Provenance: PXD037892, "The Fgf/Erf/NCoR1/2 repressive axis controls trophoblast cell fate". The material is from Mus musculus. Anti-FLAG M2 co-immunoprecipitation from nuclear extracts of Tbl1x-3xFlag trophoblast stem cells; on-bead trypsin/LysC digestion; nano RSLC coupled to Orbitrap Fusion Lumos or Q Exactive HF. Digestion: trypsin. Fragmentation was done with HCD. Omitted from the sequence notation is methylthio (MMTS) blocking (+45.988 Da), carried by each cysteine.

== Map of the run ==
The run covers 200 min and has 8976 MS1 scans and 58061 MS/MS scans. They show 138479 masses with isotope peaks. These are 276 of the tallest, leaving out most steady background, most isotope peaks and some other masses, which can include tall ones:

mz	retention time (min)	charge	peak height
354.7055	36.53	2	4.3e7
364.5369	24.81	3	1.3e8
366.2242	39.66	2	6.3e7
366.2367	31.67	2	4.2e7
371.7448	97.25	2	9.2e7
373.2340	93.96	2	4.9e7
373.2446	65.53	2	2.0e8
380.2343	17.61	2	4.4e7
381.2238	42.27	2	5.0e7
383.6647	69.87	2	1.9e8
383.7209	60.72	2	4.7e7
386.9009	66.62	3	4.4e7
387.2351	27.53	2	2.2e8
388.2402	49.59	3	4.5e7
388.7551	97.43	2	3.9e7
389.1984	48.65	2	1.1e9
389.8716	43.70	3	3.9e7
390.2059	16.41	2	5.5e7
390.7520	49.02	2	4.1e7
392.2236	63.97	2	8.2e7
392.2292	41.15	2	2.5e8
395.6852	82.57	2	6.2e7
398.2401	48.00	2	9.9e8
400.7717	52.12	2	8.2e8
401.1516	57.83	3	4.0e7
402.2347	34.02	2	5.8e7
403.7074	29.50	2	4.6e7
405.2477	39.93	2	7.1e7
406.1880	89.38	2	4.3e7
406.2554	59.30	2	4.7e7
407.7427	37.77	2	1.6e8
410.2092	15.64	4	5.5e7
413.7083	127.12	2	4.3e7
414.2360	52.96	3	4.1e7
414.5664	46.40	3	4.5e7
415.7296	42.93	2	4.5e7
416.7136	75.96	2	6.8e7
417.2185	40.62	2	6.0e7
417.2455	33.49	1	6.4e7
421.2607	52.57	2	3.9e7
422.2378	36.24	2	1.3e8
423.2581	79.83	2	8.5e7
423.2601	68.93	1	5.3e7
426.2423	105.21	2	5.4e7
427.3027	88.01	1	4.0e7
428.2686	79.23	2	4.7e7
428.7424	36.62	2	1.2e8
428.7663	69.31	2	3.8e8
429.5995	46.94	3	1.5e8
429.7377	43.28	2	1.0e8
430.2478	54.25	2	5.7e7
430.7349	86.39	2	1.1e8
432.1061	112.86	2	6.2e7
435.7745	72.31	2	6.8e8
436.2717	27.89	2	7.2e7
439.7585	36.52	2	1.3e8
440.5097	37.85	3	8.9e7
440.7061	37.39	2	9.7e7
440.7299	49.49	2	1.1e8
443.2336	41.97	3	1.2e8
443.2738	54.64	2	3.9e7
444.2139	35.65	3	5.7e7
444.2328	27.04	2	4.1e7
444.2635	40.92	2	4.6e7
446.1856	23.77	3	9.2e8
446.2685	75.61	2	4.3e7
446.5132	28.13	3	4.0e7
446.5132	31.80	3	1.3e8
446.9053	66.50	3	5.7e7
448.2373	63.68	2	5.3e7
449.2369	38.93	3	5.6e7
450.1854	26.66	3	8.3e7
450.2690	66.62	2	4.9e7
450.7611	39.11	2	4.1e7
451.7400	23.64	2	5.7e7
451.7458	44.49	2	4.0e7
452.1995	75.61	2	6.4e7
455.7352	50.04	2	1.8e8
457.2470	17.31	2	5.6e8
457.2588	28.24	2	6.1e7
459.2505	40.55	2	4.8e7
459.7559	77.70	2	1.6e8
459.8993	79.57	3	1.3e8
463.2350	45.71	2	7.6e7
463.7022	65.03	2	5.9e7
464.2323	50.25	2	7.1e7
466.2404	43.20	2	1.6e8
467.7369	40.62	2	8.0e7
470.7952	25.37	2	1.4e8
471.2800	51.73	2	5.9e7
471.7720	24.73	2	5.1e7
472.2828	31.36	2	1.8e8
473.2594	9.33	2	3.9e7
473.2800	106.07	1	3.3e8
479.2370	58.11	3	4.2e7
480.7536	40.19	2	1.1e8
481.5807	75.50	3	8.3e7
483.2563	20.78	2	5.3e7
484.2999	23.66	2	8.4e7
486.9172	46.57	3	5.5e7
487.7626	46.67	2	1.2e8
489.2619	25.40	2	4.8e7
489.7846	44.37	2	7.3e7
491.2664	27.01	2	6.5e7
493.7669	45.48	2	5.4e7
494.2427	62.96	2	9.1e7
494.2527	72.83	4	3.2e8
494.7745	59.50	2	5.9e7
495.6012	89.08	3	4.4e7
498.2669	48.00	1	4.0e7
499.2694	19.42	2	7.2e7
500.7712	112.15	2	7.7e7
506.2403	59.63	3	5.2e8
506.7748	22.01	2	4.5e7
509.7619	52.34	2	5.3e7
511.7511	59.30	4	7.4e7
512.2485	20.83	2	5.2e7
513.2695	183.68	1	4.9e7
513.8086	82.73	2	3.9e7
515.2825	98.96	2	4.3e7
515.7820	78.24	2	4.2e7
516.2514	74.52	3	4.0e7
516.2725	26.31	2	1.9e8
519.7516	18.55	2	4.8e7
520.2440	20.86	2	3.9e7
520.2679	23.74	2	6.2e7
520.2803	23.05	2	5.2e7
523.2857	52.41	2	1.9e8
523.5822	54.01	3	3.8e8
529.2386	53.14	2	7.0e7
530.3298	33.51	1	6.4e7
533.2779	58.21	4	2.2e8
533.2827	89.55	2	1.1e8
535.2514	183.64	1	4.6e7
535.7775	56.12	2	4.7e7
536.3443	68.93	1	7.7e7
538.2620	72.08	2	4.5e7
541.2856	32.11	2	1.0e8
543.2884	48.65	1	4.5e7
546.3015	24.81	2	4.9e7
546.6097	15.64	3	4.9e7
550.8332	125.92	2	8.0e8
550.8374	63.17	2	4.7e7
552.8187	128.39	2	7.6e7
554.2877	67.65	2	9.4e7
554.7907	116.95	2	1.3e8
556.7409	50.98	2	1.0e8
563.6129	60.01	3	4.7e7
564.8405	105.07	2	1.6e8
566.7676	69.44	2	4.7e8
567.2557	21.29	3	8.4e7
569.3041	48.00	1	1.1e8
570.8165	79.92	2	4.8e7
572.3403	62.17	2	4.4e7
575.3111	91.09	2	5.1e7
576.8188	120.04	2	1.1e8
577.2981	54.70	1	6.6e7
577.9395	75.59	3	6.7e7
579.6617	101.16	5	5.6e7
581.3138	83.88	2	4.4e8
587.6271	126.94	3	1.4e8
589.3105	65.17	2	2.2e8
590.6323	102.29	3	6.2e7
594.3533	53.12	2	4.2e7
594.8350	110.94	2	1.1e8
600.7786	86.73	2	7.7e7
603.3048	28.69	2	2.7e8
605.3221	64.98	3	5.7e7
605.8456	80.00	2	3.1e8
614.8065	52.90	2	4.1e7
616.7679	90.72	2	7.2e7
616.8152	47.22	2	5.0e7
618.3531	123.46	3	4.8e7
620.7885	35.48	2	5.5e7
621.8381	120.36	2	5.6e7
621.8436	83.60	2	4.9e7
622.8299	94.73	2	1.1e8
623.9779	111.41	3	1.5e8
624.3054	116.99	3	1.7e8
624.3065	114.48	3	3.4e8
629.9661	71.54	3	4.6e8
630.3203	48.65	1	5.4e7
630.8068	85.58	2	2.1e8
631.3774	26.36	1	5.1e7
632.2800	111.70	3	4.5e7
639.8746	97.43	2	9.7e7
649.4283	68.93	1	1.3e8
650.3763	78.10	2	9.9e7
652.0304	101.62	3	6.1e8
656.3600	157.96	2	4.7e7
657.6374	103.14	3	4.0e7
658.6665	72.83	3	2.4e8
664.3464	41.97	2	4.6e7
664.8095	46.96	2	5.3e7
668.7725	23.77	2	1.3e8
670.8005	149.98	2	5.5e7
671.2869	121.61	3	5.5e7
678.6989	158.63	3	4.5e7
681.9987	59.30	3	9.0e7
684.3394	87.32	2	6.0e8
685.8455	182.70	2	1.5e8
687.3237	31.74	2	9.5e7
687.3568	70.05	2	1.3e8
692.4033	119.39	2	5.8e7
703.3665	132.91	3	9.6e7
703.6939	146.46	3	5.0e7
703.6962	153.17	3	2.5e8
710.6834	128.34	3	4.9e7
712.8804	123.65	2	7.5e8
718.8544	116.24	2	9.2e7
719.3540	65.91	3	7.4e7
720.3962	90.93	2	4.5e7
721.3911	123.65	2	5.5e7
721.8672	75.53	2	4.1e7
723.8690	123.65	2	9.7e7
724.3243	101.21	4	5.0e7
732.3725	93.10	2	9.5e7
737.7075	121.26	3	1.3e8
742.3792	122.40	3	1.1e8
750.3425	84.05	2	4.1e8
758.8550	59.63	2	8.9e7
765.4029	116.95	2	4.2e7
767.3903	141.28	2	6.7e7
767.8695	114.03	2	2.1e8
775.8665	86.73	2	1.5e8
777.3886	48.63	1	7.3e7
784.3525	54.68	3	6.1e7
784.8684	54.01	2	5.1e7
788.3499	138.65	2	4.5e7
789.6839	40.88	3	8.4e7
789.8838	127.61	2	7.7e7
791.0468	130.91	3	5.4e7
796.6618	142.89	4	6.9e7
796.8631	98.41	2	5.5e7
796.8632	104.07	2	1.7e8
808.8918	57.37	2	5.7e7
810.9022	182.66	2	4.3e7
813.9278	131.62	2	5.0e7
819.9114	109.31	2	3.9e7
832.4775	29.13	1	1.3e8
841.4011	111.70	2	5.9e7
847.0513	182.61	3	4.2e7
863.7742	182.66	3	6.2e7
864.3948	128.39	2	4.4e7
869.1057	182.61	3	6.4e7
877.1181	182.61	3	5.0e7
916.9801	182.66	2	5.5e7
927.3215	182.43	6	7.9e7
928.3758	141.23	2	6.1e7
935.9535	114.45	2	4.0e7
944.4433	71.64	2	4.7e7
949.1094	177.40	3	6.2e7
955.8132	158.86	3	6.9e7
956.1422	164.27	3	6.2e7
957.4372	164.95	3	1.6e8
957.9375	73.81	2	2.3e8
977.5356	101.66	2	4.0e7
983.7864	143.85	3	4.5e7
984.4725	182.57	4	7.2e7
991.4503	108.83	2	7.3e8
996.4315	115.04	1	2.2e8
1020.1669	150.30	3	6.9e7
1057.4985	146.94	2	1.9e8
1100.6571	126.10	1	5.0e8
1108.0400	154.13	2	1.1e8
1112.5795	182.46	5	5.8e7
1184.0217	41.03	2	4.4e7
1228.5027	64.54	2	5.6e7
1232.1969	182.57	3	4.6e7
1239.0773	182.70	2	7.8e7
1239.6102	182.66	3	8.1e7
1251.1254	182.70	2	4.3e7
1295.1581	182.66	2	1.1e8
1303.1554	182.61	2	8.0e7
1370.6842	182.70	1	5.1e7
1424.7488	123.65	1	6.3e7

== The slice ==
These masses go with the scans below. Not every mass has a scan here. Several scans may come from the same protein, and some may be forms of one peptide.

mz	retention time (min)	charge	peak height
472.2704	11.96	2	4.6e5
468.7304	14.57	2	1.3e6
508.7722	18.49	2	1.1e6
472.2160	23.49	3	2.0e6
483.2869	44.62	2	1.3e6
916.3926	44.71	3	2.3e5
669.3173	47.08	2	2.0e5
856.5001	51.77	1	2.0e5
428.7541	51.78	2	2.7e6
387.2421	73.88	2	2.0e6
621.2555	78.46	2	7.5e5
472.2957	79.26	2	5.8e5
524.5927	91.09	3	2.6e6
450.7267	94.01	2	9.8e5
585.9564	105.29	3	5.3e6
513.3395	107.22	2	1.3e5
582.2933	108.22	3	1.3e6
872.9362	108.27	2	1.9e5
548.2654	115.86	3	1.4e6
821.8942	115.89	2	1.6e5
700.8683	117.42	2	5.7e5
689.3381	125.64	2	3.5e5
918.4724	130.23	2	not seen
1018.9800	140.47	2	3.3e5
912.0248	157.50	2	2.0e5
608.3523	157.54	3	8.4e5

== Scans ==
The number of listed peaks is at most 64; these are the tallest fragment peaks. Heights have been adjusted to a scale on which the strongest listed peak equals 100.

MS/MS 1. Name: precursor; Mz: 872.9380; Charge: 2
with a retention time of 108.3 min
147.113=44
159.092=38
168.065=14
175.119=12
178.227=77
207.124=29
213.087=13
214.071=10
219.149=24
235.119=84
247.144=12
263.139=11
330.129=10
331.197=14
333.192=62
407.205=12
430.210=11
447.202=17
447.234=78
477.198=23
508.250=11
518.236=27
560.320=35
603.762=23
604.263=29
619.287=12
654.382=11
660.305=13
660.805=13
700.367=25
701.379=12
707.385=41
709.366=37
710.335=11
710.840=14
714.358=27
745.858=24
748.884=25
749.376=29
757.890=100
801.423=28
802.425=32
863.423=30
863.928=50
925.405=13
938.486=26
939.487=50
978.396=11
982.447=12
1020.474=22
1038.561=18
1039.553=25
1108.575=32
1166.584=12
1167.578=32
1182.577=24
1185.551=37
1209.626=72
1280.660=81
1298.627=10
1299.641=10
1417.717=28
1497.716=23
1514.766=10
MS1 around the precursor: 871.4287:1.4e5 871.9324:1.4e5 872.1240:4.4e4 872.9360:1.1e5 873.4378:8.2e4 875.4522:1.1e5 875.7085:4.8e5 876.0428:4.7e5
Ion assignments:
147.11 y1
333.19 y2
447.23 y3
560.32 y4
707.39 y5
1108.58 y9
1209.63 y10
1280.66 y11
1417.72 y12
709.37 y12++
1514.77 y13
757.89 y13++
925.41 b9
1185.55 b11
1298.63 b12
430.21 y3-NH3
700.37 y12-H2O++
748.88 y13-H2O++
749.38 y13-NH3++
213.09 b2-H2O
447.20 b4-H2O
518.24 b5-H2O
619.29 b6-H2O
1020.47 b10-H2O
863.93 precursor-H2O++
207.12 int(PH-CO)
235.12 int(PH)
407.21 int(TPHA)
159.09 imm W
1299.64 b12 13C
Interpretation: ETPHATSNSIFINWK
Confidence: very strong, 99%
Not ruled out: none close
Protein: Testis-expressed protein 10 (Tex10, Q3URQ0)

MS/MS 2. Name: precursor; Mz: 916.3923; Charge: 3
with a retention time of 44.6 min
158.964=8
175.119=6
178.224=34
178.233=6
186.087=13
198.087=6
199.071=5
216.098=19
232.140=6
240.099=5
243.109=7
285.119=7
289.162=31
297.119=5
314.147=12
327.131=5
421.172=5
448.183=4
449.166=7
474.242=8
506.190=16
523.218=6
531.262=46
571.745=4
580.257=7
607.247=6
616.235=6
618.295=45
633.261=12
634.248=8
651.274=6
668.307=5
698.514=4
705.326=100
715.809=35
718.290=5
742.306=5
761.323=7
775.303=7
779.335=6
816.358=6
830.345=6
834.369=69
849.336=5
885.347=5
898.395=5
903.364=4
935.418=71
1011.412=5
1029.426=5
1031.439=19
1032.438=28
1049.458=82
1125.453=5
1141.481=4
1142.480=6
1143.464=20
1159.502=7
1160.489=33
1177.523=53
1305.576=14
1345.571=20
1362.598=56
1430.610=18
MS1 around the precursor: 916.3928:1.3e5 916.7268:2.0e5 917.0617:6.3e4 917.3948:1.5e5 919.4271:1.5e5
Ion assignments:
175.12 y1
232.14 y2
289.16 y3
474.24 y5
531.26 y6
618.30 y7
705.33 y8
834.37 y9
935.42 y10
1049.46 y11
1177.52 y12
1305.58 y13
1362.60 y14
1141.48 y22++
216.10 b2
523.22 b5
651.27 b6
779.34 b7
1029.43 b9
1143.46 b10
816.36 y9-H2O
1031.44 y11-H2O
1032.44 y11-NH3
1159.50 y12-H2O
1160.49 y12-NH3
580.26 y12-H2O++
1345.57 y14-NH3
198.09 b2-H2O
199.07 b2-NH3
285.12 b3-H2O
448.18 b4-H2O
449.17 b4-NH3
506.19 b5-NH3
633.26 b6-H2O
634.25 b6-NH3
761.32 b7-H2O
849.34 b8-NH3
1011.41 b9-H2O
1125.45 b10-H2O
186.09 int(GQ)
243.11 int(NQ)
314.15 int(GQQ)
Interpretation: QSSYGQQSYNNQGQQNTESSGGQGGR
Confidence: very strong, 99%
Not ruled out: none close
Protein: TAF15 RNA polymerase II, TATA box binding protein (TBP)-associated factor (Taf15, Q8BQ46)

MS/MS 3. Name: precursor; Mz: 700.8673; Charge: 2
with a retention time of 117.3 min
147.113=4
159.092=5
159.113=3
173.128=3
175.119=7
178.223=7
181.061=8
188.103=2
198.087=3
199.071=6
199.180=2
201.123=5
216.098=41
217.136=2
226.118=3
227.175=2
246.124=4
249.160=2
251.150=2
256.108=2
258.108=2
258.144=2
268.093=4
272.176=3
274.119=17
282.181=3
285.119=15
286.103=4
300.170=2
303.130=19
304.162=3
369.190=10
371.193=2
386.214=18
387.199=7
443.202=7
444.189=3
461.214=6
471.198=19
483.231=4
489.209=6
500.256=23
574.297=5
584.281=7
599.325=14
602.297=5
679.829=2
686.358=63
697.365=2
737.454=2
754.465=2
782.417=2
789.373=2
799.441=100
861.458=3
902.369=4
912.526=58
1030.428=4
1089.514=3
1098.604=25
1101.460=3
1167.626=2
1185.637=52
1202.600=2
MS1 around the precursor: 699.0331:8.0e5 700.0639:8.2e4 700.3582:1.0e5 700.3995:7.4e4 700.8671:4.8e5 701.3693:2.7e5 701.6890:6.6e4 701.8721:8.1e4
Ion assignments:
175.12 y1
386.21 y3
500.26 y4
599.33 y5
686.36 y6
799.44 y7
912.53 y8
1098.60 y9
1185.64 y10
216.10 b2
303.13 b3
489.21 b4
602.30 b5
369.19 y3-NH3
483.23 y4-NH3
782.42 y7-NH3
1167.63 y10-H2O
198.09 b2-H2O
199.07 b2-NH3
285.12 b3-H2O
286.10 b3-NH3
471.20 b4-H2O
584.28 b5-H2O
697.37 b6-H2O
188.10 a2
461.21 a4
574.30 a5
173.13 int(LS-CO)
199.18 int(IL-CO)
201.12 int(LS)
227.18 int(IL)
246.12 int(SW-CO)
256.11 int(SW-H2O)
272.18 int(WI-CO)
274.12 int(SW)
300.17 int(WI)
387.20 int(SWI)
159.09 imm W
Interpretation: SQSWILSVNPNR
Confidence: very strong, 99%
Not ruled out: none close
Protein: Testis-expressed protein 10 (Tex10, Q3URQ0)

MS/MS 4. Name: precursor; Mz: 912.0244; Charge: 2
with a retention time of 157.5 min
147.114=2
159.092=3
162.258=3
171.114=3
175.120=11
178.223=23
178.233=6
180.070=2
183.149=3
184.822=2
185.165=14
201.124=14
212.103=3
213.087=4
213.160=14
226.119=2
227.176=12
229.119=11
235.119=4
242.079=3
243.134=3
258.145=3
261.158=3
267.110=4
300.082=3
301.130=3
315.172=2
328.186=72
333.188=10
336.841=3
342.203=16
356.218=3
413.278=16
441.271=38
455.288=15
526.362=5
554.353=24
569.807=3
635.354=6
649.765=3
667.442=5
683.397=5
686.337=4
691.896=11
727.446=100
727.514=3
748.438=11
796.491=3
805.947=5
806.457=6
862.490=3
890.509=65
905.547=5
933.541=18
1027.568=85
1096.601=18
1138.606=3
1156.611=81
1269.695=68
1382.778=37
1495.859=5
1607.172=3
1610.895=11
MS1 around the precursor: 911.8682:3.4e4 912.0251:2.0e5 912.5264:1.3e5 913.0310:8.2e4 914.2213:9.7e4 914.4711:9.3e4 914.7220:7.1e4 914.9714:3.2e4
Ion assignments:
175.12 y1
333.19 y3
727.45 y7
890.51 y8
1027.57 y9
1156.61 y10
1269.70 y11
635.35 y11++
1382.78 y12
691.90 y12++
1495.86 y13
748.44 y13++
1610.90 y14
805.95 y14++
862.49 y15++
213.16 b2
328.19 b3
441.27 b4
554.35 b5
667.44 b6
796.49 b7
933.54 b8
1096.60 b9
315.17 y3-H2O
1138.61 y10-H2O
569.81 y10-H2O++
185.17 a2
413.28 a4
526.36 a5
905.55 a8
201.12 int(LD-CO)
227.18 int(IL)
229.12 int(LD)
243.13 int(LE)
267.11 int(EH)
301.13 int(HY)
342.20 int(LDI)
356.22 int(LLE)
455.29 int(LDIL)
Interpretation: VLDILLEHYPALITGR
Confidence: very strong, 99%
Not ruled out: none close
Protein: Testis-expressed protein 10 (Tex10, Q3URQ0)

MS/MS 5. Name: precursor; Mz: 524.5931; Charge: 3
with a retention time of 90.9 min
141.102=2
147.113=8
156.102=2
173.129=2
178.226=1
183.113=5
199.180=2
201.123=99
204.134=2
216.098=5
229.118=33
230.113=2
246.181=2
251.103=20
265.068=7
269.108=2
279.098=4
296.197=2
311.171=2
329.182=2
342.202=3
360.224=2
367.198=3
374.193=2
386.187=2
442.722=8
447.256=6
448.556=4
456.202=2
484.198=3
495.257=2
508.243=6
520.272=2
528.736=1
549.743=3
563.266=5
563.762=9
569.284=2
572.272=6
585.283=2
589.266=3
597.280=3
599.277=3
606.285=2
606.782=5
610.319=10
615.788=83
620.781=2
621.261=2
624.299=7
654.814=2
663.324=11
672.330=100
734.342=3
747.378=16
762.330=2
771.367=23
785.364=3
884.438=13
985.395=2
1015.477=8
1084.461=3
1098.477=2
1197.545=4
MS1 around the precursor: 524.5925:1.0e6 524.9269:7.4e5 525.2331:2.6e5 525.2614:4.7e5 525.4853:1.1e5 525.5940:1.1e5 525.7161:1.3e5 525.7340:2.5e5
Ion assignments:
147.11 y1
246.18 y2
360.22 y4
447.26 y5
610.32 y6
747.38 y7
374.19 y7++
884.44 y8
442.72 y8++
1015.48 y9
508.24 y9++
572.27 y10++
615.79 y11++
672.33 y12++
448.56 y12+++
229.12 b2
342.20 b3
563.27 b9++
606.78 b10++
563.76 y10-NH3++
663.32 y12-H2O++
201.12 a2
216.10 int(SQ)
251.10 int(YS)
269.11 int(MH)
311.17 int(LSQ-H2O)
329.18 int(LSQ)
484.20 int(SQMH)
Interpretation: DLLSQMHHYSGGVK
Confidence: very strong, 99%
Not ruled out: none close
Protein: Testis-expressed protein 10 (Tex10, Q3URQ0)
Probably mixed in: DYFEQYGK [z=2] - y2 204.13, b2 279.10, y3 367.20, y4 495.26, y5 624.30, y6 771.37

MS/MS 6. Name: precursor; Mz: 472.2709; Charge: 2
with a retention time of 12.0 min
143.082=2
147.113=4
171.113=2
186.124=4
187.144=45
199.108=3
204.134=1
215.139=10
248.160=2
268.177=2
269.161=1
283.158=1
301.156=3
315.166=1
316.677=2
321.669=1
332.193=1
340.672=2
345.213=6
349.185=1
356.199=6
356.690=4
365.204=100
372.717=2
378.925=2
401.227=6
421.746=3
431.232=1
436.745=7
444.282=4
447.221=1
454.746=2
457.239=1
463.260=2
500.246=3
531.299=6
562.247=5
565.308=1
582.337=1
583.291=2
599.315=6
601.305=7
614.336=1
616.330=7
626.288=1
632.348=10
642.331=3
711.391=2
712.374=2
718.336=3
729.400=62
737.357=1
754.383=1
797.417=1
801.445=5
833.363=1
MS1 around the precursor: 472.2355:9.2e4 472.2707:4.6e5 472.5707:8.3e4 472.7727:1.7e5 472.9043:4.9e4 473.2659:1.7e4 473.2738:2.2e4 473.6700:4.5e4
Ion assignments:
147.11 y1
531.30 y4
632.35 y5
316.68 y5++
729.40 y6
365.20 y6++
421.75 y7++
215.14 b2
614.34 y5-H2O
711.39 y6-H2O
712.37 y6-NH3
356.20 y6-H2O++
356.69 y6-NH3++
187.14 a2
463.26 precursor-H2O++
171.11 int(PT-CO)
199.11 int(PT)
583.29 int(PTNNR)
Interpretation: TLPTNNRK
Confidence: very strong, 98%
Not ruled out: none close
Protein: Testis-expressed protein 10 (Tex10, Q3URQ0)
Probably mixed in: AAGKGDVPTK [z=2] - b2 143.08, y2 248.16, y3 345.21, y4 444.28, b6 500.25, b7 599.32, y6 616.33, b9 797.42, y8 801.45

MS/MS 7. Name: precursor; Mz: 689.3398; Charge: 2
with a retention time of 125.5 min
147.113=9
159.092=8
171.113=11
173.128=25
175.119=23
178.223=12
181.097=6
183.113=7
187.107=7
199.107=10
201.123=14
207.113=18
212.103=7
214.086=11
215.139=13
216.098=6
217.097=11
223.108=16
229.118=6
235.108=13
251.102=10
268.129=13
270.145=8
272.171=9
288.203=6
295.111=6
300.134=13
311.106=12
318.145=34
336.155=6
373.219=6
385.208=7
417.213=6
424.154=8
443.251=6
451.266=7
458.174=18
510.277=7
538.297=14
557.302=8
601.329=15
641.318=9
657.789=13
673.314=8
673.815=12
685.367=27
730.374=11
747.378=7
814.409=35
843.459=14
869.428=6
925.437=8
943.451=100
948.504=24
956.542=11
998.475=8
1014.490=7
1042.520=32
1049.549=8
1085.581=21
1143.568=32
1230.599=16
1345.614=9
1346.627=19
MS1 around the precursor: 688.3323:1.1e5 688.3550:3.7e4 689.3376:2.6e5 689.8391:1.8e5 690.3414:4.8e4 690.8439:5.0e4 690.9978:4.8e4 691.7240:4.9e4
Ion assignments:
175.12 y1
288.20 y2
451.27 y3
538.30 y4
685.37 y5
814.41 y6
943.45 y7
1042.52 y8
1143.57 y9
1230.60 y10
235.11 b2
336.16 b3
925.44 y7-H2O
217.10 b2-H2O
318.15 b3-H2O
417.21 b4-H2O
207.11 a2
173.13 int(TV-CO)
183.11 int(TV-H2O)
201.12 int(TV)
223.11 int(SY-CO)
229.12 int(VE)
251.10 int(SY)
Interpretation: FSTVEEFSYIR
Confidence: very strong, 99%
Not ruled out: none close
Protein: INO80 complex subunit C (Ino80c, Q8BHA0)

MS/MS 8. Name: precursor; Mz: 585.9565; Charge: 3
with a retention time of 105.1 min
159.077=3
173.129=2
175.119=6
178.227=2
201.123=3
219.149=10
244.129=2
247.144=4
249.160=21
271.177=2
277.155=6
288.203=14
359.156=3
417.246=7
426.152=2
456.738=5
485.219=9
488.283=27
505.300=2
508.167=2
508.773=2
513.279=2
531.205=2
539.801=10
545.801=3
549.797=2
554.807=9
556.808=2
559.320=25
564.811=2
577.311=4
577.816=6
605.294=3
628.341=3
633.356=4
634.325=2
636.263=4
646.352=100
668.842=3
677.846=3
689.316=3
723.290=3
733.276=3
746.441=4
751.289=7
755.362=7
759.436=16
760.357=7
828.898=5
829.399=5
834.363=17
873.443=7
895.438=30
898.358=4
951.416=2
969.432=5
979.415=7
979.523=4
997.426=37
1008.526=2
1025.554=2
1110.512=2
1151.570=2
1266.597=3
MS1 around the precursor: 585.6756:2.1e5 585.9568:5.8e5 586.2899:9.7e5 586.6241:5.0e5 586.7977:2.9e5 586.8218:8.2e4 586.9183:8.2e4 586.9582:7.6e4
Ion assignments: nothing assigned
Interpretation: no confident match

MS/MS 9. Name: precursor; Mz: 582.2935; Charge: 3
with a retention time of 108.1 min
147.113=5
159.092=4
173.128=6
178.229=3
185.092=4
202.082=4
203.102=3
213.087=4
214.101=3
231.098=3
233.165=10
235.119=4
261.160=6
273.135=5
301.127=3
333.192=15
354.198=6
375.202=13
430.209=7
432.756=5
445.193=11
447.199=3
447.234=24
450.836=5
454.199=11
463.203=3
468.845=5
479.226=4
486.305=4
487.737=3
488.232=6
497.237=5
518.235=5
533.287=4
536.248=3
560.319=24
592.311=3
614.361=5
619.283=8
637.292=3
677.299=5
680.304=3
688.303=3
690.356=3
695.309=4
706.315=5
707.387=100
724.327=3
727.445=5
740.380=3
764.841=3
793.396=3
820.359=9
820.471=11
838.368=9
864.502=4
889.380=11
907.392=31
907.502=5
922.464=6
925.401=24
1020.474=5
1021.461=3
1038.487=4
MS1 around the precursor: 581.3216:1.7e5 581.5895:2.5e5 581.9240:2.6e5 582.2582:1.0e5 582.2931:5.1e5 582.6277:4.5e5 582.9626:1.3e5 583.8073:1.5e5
Same neutral mass as scan 1, in a different charge state and at about the same time. Recurring here: that scan's b9, y1, y2, y3, y4 and y5.
Ion assignments:
147.11 y1
333.19 y2
447.23 y3
560.32 y4
707.39 y5
354.20 y5++
820.47 y6
907.50 y7
231.10 b2
536.25 b5
637.29 b6
724.33 b7
838.37 b8
925.40 b9
463.20 b9++
1038.49 b10
430.21 y3-NH3
690.36 y5-NH3
213.09 b2-H2O
447.20 b4-H2O
518.24 b5-H2O
619.28 b6-H2O
706.32 b7-H2O
820.36 b8-H2O
907.39 b9-H2O
454.20 b9-H2O++
1020.47 b10-H2O
1021.46 b10-NH3
203.10 a2
202.08 int(SN)
233.17 int(IF-CO)
235.12 int(PH)
261.16 int(IF)
273.14 int(NW-CO)
301.13 int(NW)
375.20 int(FIN)
159.09 imm W
Interpretation: ETPHATSNSIFINWK
Confidence: very strong, 99%
Not ruled out: none close
Protein: Testis-expressed protein 10 (Tex10, Q3URQ0)

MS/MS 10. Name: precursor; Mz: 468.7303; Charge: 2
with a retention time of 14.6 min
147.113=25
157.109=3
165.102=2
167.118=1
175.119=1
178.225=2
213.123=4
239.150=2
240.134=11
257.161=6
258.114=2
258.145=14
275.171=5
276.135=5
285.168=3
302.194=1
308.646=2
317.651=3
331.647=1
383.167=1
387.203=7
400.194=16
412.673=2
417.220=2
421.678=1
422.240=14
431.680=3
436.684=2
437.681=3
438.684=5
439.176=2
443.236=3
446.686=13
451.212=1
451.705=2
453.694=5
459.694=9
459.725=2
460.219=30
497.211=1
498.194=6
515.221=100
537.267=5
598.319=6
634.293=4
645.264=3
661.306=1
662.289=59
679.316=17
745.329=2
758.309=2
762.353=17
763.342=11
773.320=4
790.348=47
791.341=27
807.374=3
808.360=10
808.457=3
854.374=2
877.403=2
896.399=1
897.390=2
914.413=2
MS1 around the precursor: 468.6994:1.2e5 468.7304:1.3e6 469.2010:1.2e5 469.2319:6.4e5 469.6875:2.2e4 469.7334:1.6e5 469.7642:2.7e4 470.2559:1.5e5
Ion assignments:
147.11 y1
275.17 y2
422.24 y3
537.27 y4
285.17 b2
400.19 b3
515.22 b4
258.11 b4++
662.29 b5
331.65 b5++
790.35 b6
257.16 y2-H2O
258.15 y2-NH3
383.17 b3-NH3
497.21 b4-H2O
498.19 b4-NH3
645.26 b5-NH3
773.32 b6-NH3
634.29 a5
762.35 a6
459.73 precursor-H2O++
460.22 precursor-NH3++
276.14 int(FQ)
Interpretation: RQDDFQK
Confidence: very strong, 99%
Not ruled out: none close
Protein: Testis-expressed protein 10 (Tex10, Q3URQ0)

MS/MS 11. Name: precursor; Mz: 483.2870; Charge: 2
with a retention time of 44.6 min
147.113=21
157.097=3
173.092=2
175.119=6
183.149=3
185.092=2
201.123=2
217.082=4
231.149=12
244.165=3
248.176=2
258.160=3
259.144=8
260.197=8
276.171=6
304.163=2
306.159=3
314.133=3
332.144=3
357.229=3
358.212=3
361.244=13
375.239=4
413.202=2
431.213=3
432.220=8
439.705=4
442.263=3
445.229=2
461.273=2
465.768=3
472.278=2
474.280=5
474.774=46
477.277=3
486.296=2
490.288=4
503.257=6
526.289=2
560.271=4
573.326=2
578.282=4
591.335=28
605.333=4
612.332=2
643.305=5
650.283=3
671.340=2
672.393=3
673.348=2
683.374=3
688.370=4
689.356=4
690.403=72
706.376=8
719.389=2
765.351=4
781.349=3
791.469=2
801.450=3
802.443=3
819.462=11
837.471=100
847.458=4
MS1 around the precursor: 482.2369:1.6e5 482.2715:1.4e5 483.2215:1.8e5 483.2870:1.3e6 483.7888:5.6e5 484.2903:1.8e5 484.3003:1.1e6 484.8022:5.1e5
Ion assignments:
147.11 y1
260.20 y2
361.24 y3
490.29 y4
591.34 y5
690.40 y6
837.47 y7
276.17 b2
375.24 b3
605.33 b5
706.38 b6
819.46 b7
472.28 y4-H2O
573.33 y5-H2O
672.39 y6-H2O
258.16 b2-H2O
259.14 b2-NH3
357.23 b3-H2O
358.21 b3-NH3
688.37 b6-H2O
689.36 b6-NH3
801.45 b7-H2O
802.44 b7-NH3
248.18 a2
791.47 a7
474.28 precursor-H2O++
474.77 precursor-NH3++
201.12 int(VT)
314.13 int(TET-H2O)
332.14 int(TET)
431.21 int(VTET)
445.23 int(TETL)
Interpretation: KFVTETLK
Confidence: very strong, 99%
Not ruled out: none close
Protein: Testis-expressed protein 10 (Tex10, Q3URQ0)

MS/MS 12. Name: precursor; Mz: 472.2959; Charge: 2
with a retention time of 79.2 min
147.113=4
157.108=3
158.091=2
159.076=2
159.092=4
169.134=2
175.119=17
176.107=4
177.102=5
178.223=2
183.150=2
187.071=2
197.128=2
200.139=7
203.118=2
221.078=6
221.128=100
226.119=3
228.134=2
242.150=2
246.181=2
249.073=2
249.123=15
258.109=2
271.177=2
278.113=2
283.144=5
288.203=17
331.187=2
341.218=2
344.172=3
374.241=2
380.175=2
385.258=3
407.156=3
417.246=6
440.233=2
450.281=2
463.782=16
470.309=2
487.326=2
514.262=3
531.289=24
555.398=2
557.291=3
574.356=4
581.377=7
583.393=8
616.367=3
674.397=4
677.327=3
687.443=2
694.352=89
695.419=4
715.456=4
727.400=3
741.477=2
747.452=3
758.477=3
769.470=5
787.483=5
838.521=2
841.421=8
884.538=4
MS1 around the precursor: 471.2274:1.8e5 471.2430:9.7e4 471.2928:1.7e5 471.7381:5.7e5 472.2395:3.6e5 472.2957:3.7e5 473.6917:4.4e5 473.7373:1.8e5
Ion assignments:
175.12 y1
674.40 y5
787.48 y6
470.31 b4
583.39 b5
769.47 b6
157.11 y1-H2O
158.09 y1-NH3
344.17 y2-NH3
555.40 a5
741.48 a6
463.78 precursor-NH3++
159.09 imm W
Interpretation: RITVLWR
Confidence: strong, 85%
Not ruled out: none close
Protein: Coilin (Coil, Q5SU73)

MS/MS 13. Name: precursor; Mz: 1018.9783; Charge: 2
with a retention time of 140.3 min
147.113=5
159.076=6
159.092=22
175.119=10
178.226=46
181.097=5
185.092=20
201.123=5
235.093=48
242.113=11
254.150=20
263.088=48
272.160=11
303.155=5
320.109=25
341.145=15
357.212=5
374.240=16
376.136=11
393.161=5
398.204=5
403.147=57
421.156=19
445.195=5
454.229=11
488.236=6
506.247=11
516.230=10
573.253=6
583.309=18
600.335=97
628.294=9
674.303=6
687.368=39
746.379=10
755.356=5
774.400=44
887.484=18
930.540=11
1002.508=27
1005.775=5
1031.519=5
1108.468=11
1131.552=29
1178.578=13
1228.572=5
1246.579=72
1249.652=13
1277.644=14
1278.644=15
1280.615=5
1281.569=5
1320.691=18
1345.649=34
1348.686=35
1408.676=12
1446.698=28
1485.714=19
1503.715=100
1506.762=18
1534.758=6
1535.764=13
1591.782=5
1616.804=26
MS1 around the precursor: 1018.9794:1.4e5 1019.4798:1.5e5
Ion assignments:
147.11 y1
374.24 y3
600.34 y5
687.37 y6
774.40 y7
887.48 y8
1002.51 y9
1131.55 y10
1246.58 y11
1345.65 y12
1446.70 y13
1503.72 y14
1616.80 y15
263.09 b2
320.11 b3
421.16 b4
357.21 y3-NH3
583.31 y5-NH3
1228.57 y11-H2O
1485.71 y14-H2O
403.15 b4-H2O
516.23 b5-H2O
573.25 b6-H2O
674.30 b7-H2O
235.09 a2
393.16 a4
159.08 int(GT)
185.09 int(SP)
201.12 int(TV)
254.15 int(LGT-H2O)
272.16 int(LGT)
341.15 int(PEN)
445.20 int(TVDE)
454.23 int(PENL)
Interpretation: CLGTLGTVDEDLSSPENLK
Confidence: very strong, 99%
Not ruled out: none close
Protein: Testis-expressed protein 10 (Tex10, Q3URQ0)

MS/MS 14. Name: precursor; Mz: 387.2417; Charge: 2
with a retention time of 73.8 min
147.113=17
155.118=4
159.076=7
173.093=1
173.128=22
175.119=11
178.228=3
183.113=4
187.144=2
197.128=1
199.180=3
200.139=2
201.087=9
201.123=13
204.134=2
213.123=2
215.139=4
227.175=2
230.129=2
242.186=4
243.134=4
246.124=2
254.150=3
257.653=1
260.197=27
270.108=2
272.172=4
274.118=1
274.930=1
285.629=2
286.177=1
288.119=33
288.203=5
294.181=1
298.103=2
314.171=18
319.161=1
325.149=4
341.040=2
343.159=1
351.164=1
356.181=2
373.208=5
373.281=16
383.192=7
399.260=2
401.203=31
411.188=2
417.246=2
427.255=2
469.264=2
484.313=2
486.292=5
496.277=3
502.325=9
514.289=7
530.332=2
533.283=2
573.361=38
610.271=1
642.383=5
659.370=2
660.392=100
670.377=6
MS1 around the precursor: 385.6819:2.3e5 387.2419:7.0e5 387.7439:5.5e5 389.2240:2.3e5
Ion assignments:
147.11 y1
260.20 y2
373.28 y3
502.33 y4
573.36 y5
660.39 y6
201.12 b2
401.20 b4
514.29 b5
242.19 y2-H2O
484.31 y4-H2O
642.38 y6-H2O
183.11 b2-H2O
254.15 b3-H2O
383.19 b4-H2O
496.28 b5-H2O
173.13 a2
373.21 a4
486.29 a5
159.08 int(SA)
173.09 int(AE-CO)
199.18 int(LL-CO)
201.09 int(AE)
215.14 int(EL-CO)
227.18 int(LL)
243.13 int(EL)
270.11 int(SAE-H2O)
288.12 int(SAE)
314.17 int(AEL)
427.26 int(AELL)
Interpretation: LSAELLK
Confidence: very strong, 98%
Not ruled out: none close
Protein: Coilin (Coil, Q5SU73) (or a close relative)

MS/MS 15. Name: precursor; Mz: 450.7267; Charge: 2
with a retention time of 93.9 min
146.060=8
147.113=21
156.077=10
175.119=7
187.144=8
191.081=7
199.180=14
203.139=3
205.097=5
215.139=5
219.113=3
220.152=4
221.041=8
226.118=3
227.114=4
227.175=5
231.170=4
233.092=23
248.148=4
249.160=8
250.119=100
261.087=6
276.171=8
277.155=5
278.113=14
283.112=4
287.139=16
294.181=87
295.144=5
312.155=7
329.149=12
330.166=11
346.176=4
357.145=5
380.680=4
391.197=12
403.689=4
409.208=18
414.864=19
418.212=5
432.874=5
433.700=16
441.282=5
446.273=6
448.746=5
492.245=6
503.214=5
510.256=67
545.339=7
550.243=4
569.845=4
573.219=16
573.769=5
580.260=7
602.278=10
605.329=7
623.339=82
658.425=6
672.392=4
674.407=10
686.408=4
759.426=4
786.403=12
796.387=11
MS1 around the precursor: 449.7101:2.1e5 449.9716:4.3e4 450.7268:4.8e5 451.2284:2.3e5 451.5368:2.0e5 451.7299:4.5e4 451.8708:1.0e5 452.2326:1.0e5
Ion assignments:
147.11 y1
294.18 y2
409.21 y3
510.26 y4
623.34 y5
786.40 y6
278.11 b2
391.20 b3
492.25 b4
276.17 y2-H2O
277.16 y2-NH3
605.33 y5-H2O
261.09 b2-NH3
250.12 a2
187.14 int(LT-CO)
215.14 int(LT)
312.16 int(LTD-H2O)
330.17 int(LTD)
Interpretation: NYLTDFK
Confidence: very strong, 99%
Not ruled out: none close
Protein: Testis-expressed protein 10 (Tex10, Q3URQ0)

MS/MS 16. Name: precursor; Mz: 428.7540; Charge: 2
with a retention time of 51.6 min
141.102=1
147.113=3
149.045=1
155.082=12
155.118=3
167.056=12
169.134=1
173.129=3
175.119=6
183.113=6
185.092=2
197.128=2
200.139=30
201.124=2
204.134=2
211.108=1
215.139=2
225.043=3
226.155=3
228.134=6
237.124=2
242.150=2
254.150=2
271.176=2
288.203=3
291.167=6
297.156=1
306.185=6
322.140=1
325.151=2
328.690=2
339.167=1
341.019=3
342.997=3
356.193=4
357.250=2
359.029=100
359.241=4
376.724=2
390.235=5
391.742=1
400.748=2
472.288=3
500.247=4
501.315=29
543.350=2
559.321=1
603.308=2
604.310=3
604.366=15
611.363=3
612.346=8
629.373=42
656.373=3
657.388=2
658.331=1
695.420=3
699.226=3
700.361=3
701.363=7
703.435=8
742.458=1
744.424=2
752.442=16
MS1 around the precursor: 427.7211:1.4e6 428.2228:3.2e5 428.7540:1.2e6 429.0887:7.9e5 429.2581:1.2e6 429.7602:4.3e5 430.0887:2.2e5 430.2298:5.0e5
Ion assignments:
175.12 y1
288.20 y2
359.24 y3
501.32 y5
629.37 y6
742.46 y7
228.13 b2
356.19 b3
271.18 y2-NH3
612.35 y6-NH3
211.11 b2-NH3
339.17 b3-NH3
200.14 a2
Interpretation: NLQAAALR
Confidence: very strong, 99%
Not ruled out: none close
Protein: Testis-expressed protein 10 (Tex10, Q3URQ0)

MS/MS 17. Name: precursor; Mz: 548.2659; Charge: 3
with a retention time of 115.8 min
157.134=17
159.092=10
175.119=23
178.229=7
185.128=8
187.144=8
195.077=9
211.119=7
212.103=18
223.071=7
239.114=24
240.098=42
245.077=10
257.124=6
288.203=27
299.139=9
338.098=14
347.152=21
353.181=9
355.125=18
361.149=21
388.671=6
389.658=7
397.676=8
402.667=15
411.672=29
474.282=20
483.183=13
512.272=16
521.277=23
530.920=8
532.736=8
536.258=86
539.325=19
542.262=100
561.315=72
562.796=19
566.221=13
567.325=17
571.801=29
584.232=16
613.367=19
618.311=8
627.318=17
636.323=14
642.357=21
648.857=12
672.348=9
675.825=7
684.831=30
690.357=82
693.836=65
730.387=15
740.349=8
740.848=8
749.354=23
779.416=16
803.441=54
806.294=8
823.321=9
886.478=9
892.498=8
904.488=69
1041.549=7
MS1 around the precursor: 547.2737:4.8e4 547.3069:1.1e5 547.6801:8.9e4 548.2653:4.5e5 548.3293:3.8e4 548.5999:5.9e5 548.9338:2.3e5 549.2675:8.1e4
Ion assignments:
175.12 y1
288.20 y2
474.28 y3
561.32 y4
690.36 y5
803.44 y6
904.49 y7
1041.55 y8
521.28 y8++
571.80 y9++
636.32 y10++
693.84 y11++
257.12 b2
672.35 y5-H2O
886.48 y7-H2O
512.27 y8-H2O++
562.80 y9-H2O++
627.32 y10-H2O++
684.83 y11-H2O++
749.35 y12-NH3++
239.11 b2-H2O
240.10 b2-NH3
355.13 b3-NH3
483.18 b4-H2O
584.23 b5-H2O
361.15 b6-H2O++
823.32 b7-NH3
411.67 b7-H2O++
532.74 b9-H2O++
542.26 precursor-H2O+++
245.08 int(DE)
159.09 imm W
Interpretation: QQDETHTLESWLR
Confidence: very strong, 99%
Not ruled out: none close
Protein: Testis-expressed protein 10 (Tex10, Q3URQ0)

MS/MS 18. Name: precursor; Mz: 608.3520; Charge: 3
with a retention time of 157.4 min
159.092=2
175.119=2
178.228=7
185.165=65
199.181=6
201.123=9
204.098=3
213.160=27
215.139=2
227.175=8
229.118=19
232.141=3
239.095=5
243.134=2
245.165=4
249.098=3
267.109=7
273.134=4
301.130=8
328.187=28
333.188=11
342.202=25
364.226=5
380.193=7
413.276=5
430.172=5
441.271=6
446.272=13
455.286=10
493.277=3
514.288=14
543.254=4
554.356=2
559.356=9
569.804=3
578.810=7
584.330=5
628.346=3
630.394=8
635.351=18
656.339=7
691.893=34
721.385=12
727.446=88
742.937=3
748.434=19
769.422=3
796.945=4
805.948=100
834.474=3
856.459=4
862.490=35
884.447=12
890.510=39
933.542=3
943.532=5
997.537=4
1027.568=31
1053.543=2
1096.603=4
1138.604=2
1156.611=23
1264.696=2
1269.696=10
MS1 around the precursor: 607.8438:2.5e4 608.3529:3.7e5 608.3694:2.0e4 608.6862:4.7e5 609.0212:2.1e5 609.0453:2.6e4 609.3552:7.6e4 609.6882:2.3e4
The same neutral mass as scan 4, at another charge and at about the same time. The peaks in common include that scan's y9, y10, y11, y11++, y12++, y13++, y14++ and y15++.
Ion assignments:
175.12 y1
232.14 y2
333.19 y3
446.27 y4
559.36 y5
630.39 y6
727.45 y7
364.23 y7++
890.51 y8
1027.57 y9
514.29 y9++
1156.61 y10
578.81 y10++
1269.70 y11
635.35 y11++
691.89 y12++
748.43 y13++
805.95 y14++
862.49 y15++
213.16 b2
328.19 b3
441.27 b4
554.36 b5
933.54 b8
1096.60 b9
1264.70 b11
1138.60 y10-H2O
569.80 y10-H2O++
796.95 y14-H2O++
185.17 a2
413.28 a4
199.18 int(IL-CO)
201.12 int(LD-CO)
215.14 int(IT)
227.18 int(IL)
229.12 int(LD)
243.13 int(LE)
249.10 int(EH-H2O)
267.11 int(EH)
273.13 int(HY-CO)
301.13 int(HY)
342.20 int(LDI)
380.19 int(LEH)
430.17 int(EHY)
455.29 int(LDIL)
493.28 int(LLEH)
543.25 int(LEHY)
Interpretation: VLDILLEHYPALITGR
Confidence: very strong, 99%
Not ruled out: none close
Protein: Testis-expressed protein 10 (Tex10, Q3URQ0)

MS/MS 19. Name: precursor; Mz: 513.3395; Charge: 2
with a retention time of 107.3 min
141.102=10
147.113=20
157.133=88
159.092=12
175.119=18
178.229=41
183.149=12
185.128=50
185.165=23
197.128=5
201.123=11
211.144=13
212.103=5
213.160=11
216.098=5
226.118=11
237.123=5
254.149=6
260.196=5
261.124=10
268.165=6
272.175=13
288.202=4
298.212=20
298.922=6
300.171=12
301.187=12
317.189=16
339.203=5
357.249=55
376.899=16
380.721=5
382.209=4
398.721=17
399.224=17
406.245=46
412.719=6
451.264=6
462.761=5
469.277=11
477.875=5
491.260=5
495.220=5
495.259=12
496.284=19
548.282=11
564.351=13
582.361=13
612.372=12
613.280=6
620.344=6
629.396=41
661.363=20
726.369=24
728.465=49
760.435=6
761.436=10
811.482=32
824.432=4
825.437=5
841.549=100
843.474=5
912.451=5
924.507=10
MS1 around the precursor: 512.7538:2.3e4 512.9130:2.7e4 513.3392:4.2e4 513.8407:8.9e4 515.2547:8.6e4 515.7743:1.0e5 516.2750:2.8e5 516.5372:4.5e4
Ion assignments:
147.11 y1
260.20 y2
629.40 y5
728.47 y6
841.55 y7
185.13 b2
298.21 b3
612.37 y5-NH3
157.13 a2
469.28 int(LVQQ)
Interpretation: AILVQQIIK
Confidence: very strong, 98%
Not ruled out: none close
Protein: Testis-expressed protein 10 (Tex10, Q3URQ0)

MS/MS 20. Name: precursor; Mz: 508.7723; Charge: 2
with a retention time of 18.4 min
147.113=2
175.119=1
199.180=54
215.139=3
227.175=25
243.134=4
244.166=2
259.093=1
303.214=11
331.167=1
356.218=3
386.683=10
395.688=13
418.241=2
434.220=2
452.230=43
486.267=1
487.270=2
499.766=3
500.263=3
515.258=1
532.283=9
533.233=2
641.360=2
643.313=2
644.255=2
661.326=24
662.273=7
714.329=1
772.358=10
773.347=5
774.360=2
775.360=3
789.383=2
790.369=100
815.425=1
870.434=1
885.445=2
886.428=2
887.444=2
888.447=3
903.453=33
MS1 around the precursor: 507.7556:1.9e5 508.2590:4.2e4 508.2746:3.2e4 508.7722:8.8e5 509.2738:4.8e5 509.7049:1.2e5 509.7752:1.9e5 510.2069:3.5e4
Ion assignments:
147.11 y1
661.33 y5
331.17 y5++
790.37 y6
395.69 y6++
903.45 y7
452.23 y7++
227.18 b2
356.22 b3
641.36 b5
870.43 b7
643.31 y5-H2O
772.36 y6-H2O
773.35 y6-NH3
386.68 y6-H2O++
885.45 y7-H2O
886.43 y7-NH3
199.18 a2
499.77 precursor-H2O++
500.26 precursor-NH3++
215.14 int(LE-CO)
243.13 int(LE)
Interpretation: LLEREDNK
Confidence: weak, 50%
Not ruled out: none close

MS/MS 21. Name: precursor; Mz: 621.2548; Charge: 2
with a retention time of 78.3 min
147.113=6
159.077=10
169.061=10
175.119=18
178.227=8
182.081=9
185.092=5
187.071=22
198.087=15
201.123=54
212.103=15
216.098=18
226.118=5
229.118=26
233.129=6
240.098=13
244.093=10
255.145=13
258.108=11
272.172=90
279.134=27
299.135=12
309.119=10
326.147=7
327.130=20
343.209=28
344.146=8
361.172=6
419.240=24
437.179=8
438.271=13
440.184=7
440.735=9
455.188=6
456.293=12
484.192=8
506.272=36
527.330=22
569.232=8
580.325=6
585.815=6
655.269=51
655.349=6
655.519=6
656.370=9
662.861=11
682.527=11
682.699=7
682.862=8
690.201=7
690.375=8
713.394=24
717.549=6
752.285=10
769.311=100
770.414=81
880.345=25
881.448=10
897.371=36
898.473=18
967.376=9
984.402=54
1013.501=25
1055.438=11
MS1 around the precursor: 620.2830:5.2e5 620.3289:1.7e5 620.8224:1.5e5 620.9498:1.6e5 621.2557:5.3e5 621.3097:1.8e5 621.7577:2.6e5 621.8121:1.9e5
Ion assignments:
175.12 y1
272.17 y2
419.24 y3
506.27 y4
655.27 y5
769.31 y6
897.37 y7
984.40 y8
1055.44 y9
187.07 b2
258.11 b3
255.15 y2-NH3
752.29 y6-NH3
880.35 y7-NH3
440.18 y7-H2O++
967.38 y8-NH3
484.19 y8-NH3++
169.06 b2-H2O
240.10 b3-H2O
327.13 b4-H2O
455.19 b5-H2O
569.23 b6-H2O
159.08 a2
198.09 int(SQ-H2O)
216.10 int(SQ)
Interpretation: EGASQNCSFPR
Confidence: very strong, 99%
Not ruled out: none close
Protein: Coilin (Coil, Q5SU73)

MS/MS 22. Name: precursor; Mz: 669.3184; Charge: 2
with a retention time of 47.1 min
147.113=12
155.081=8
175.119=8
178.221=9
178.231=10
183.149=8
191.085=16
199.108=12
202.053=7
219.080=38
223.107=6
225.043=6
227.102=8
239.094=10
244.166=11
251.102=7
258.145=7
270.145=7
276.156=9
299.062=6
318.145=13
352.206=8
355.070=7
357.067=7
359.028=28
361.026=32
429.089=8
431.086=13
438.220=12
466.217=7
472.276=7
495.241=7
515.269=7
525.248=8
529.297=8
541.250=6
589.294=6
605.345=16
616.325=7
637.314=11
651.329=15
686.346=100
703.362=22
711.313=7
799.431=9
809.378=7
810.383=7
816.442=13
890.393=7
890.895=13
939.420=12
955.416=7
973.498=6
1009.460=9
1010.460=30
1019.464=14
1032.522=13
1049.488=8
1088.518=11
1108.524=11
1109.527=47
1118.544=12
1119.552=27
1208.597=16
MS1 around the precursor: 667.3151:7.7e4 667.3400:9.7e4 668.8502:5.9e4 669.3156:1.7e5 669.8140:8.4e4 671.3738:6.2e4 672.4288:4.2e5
Ion assignments:
147.11 y1
276.16 y2
472.28 y4
529.30 y5
616.33 y6
703.36 y7
816.44 y8
1032.52 y10
1119.55 y11
219.08 b2
258.15 y2-H2O
155.08 b2-CH4SO
191.09 a2
637.31 precursor-CH4SO++
Interpretation: M[+15.9949]ASSELSSGPVEK
Confidence: very strong, 99%
Not ruled out: none close
Protein: INO80 complex subunit C (Ino80c, Q8BHA0)

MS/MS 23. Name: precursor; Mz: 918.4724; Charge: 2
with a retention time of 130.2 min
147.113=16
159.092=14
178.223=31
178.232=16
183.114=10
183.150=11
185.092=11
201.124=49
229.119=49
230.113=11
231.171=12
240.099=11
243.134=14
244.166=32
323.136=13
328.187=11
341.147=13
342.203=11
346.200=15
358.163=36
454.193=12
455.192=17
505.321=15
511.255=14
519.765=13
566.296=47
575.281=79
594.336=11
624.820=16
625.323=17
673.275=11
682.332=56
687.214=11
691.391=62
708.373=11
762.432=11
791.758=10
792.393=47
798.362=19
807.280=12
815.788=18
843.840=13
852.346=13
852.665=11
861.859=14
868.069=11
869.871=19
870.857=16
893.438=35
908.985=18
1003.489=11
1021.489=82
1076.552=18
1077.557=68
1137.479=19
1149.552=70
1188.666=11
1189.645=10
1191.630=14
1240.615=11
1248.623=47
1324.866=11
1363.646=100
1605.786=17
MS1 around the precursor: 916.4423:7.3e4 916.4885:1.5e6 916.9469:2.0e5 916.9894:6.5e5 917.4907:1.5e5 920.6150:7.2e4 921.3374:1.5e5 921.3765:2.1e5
Ion assignments:
231.17 y2
566.30 b5
792.39 b7
893.44 b8
1021.49 b9
511.26 b9++
1149.55 b10
575.28 b10++
1248.62 b11
624.82 b11++
1363.65 b12
682.33 b12++
1605.79 b14
342.20 y3-H2O
1003.49 b9-H2O
183.11 int(LS-H2O)
201.12 int(LS)
229.12 int(DI)
230.11 int(TQ)
243.13 int(IE)
328.19 int(VDI)
358.16 int(DIE)
625.32 b11++ 13C
Interpretation: ILSHDPETQQVDIEVL
Confidence: very strong, 99%
Not ruled out: none close
Protein: Coilin (Coil, Q5SU73)

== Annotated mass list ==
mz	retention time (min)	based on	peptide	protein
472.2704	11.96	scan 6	TLPTNNRK	Tex10
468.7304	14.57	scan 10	RQDDFQK	Tex10
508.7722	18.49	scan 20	LLEREDNK (only a guess)	-
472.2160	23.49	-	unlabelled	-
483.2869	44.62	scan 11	KFVTETLK	Tex10
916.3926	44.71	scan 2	QSSYGQQSYNNQGQQNTESSGGQGGR	Taf15
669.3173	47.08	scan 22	M[+15.9949]ASSELSSGPVEK	Ino80c
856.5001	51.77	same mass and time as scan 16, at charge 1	NLQAAALR	Tex10
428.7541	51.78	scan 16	NLQAAALR	Tex10
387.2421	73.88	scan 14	LSAELLK	Coil (or a close relative)
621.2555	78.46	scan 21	EGASQNCSFPR	Coil
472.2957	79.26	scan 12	RITVLWR	Coil
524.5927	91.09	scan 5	DLLSQMHHYSGGVK	Tex10
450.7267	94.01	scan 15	NYLTDFK	Tex10
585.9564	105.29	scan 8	unlabelled	-
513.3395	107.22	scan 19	AILVQQIIK	Tex10
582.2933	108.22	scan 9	ETPHATSNSIFINWK	Tex10
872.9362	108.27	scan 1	ETPHATSNSIFINWK	Tex10
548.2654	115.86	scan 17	QQDETHTLESWLR	Tex10
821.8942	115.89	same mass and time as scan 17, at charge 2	QQDETHTLESWLR	Tex10
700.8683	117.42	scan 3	SQSWILSVNPNR	Tex10
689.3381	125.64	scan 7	FSTVEEFSYIR	Ino80c
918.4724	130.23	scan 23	ILSHDPETQQVDIEVL	Coil
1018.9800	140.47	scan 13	CLGTLGTVDEDLSSPENLK	Tex10
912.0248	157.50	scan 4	VLDILLEHYPALITGR	Tex10
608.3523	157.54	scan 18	VLDILLEHYPALITGR	Tex10

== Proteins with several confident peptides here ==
- Scans 1, 3, 4, 5, 6, 9, 10, 11, 13, 15, 16, 17, 18 and 19: 12 peptides of Testis-expressed protein 10 (Tex10, Q3URQ0). These scans cover residues 7-13, 49-56, 61-74, 163-178, 205-216, 256-270, 299-317, 371-383, 385-391, 461-468, 590-597 and 880-888 of its 928 residues.
- Scans 7 and 22: 2 peptides of INO80 complex subunit C (Ino80c, Q8BHA0). These scans cover residues 63-75 and 160-170 of its 191 residues.
- Scans 12, 14, 21 and 23: 4 peptides of Coilin (Coil, Q5SU73). These scans cover residues 210-220, 272-278, 497-512 and 546-552 of its 570 residues. 1 of the peptides could also come from a close relative.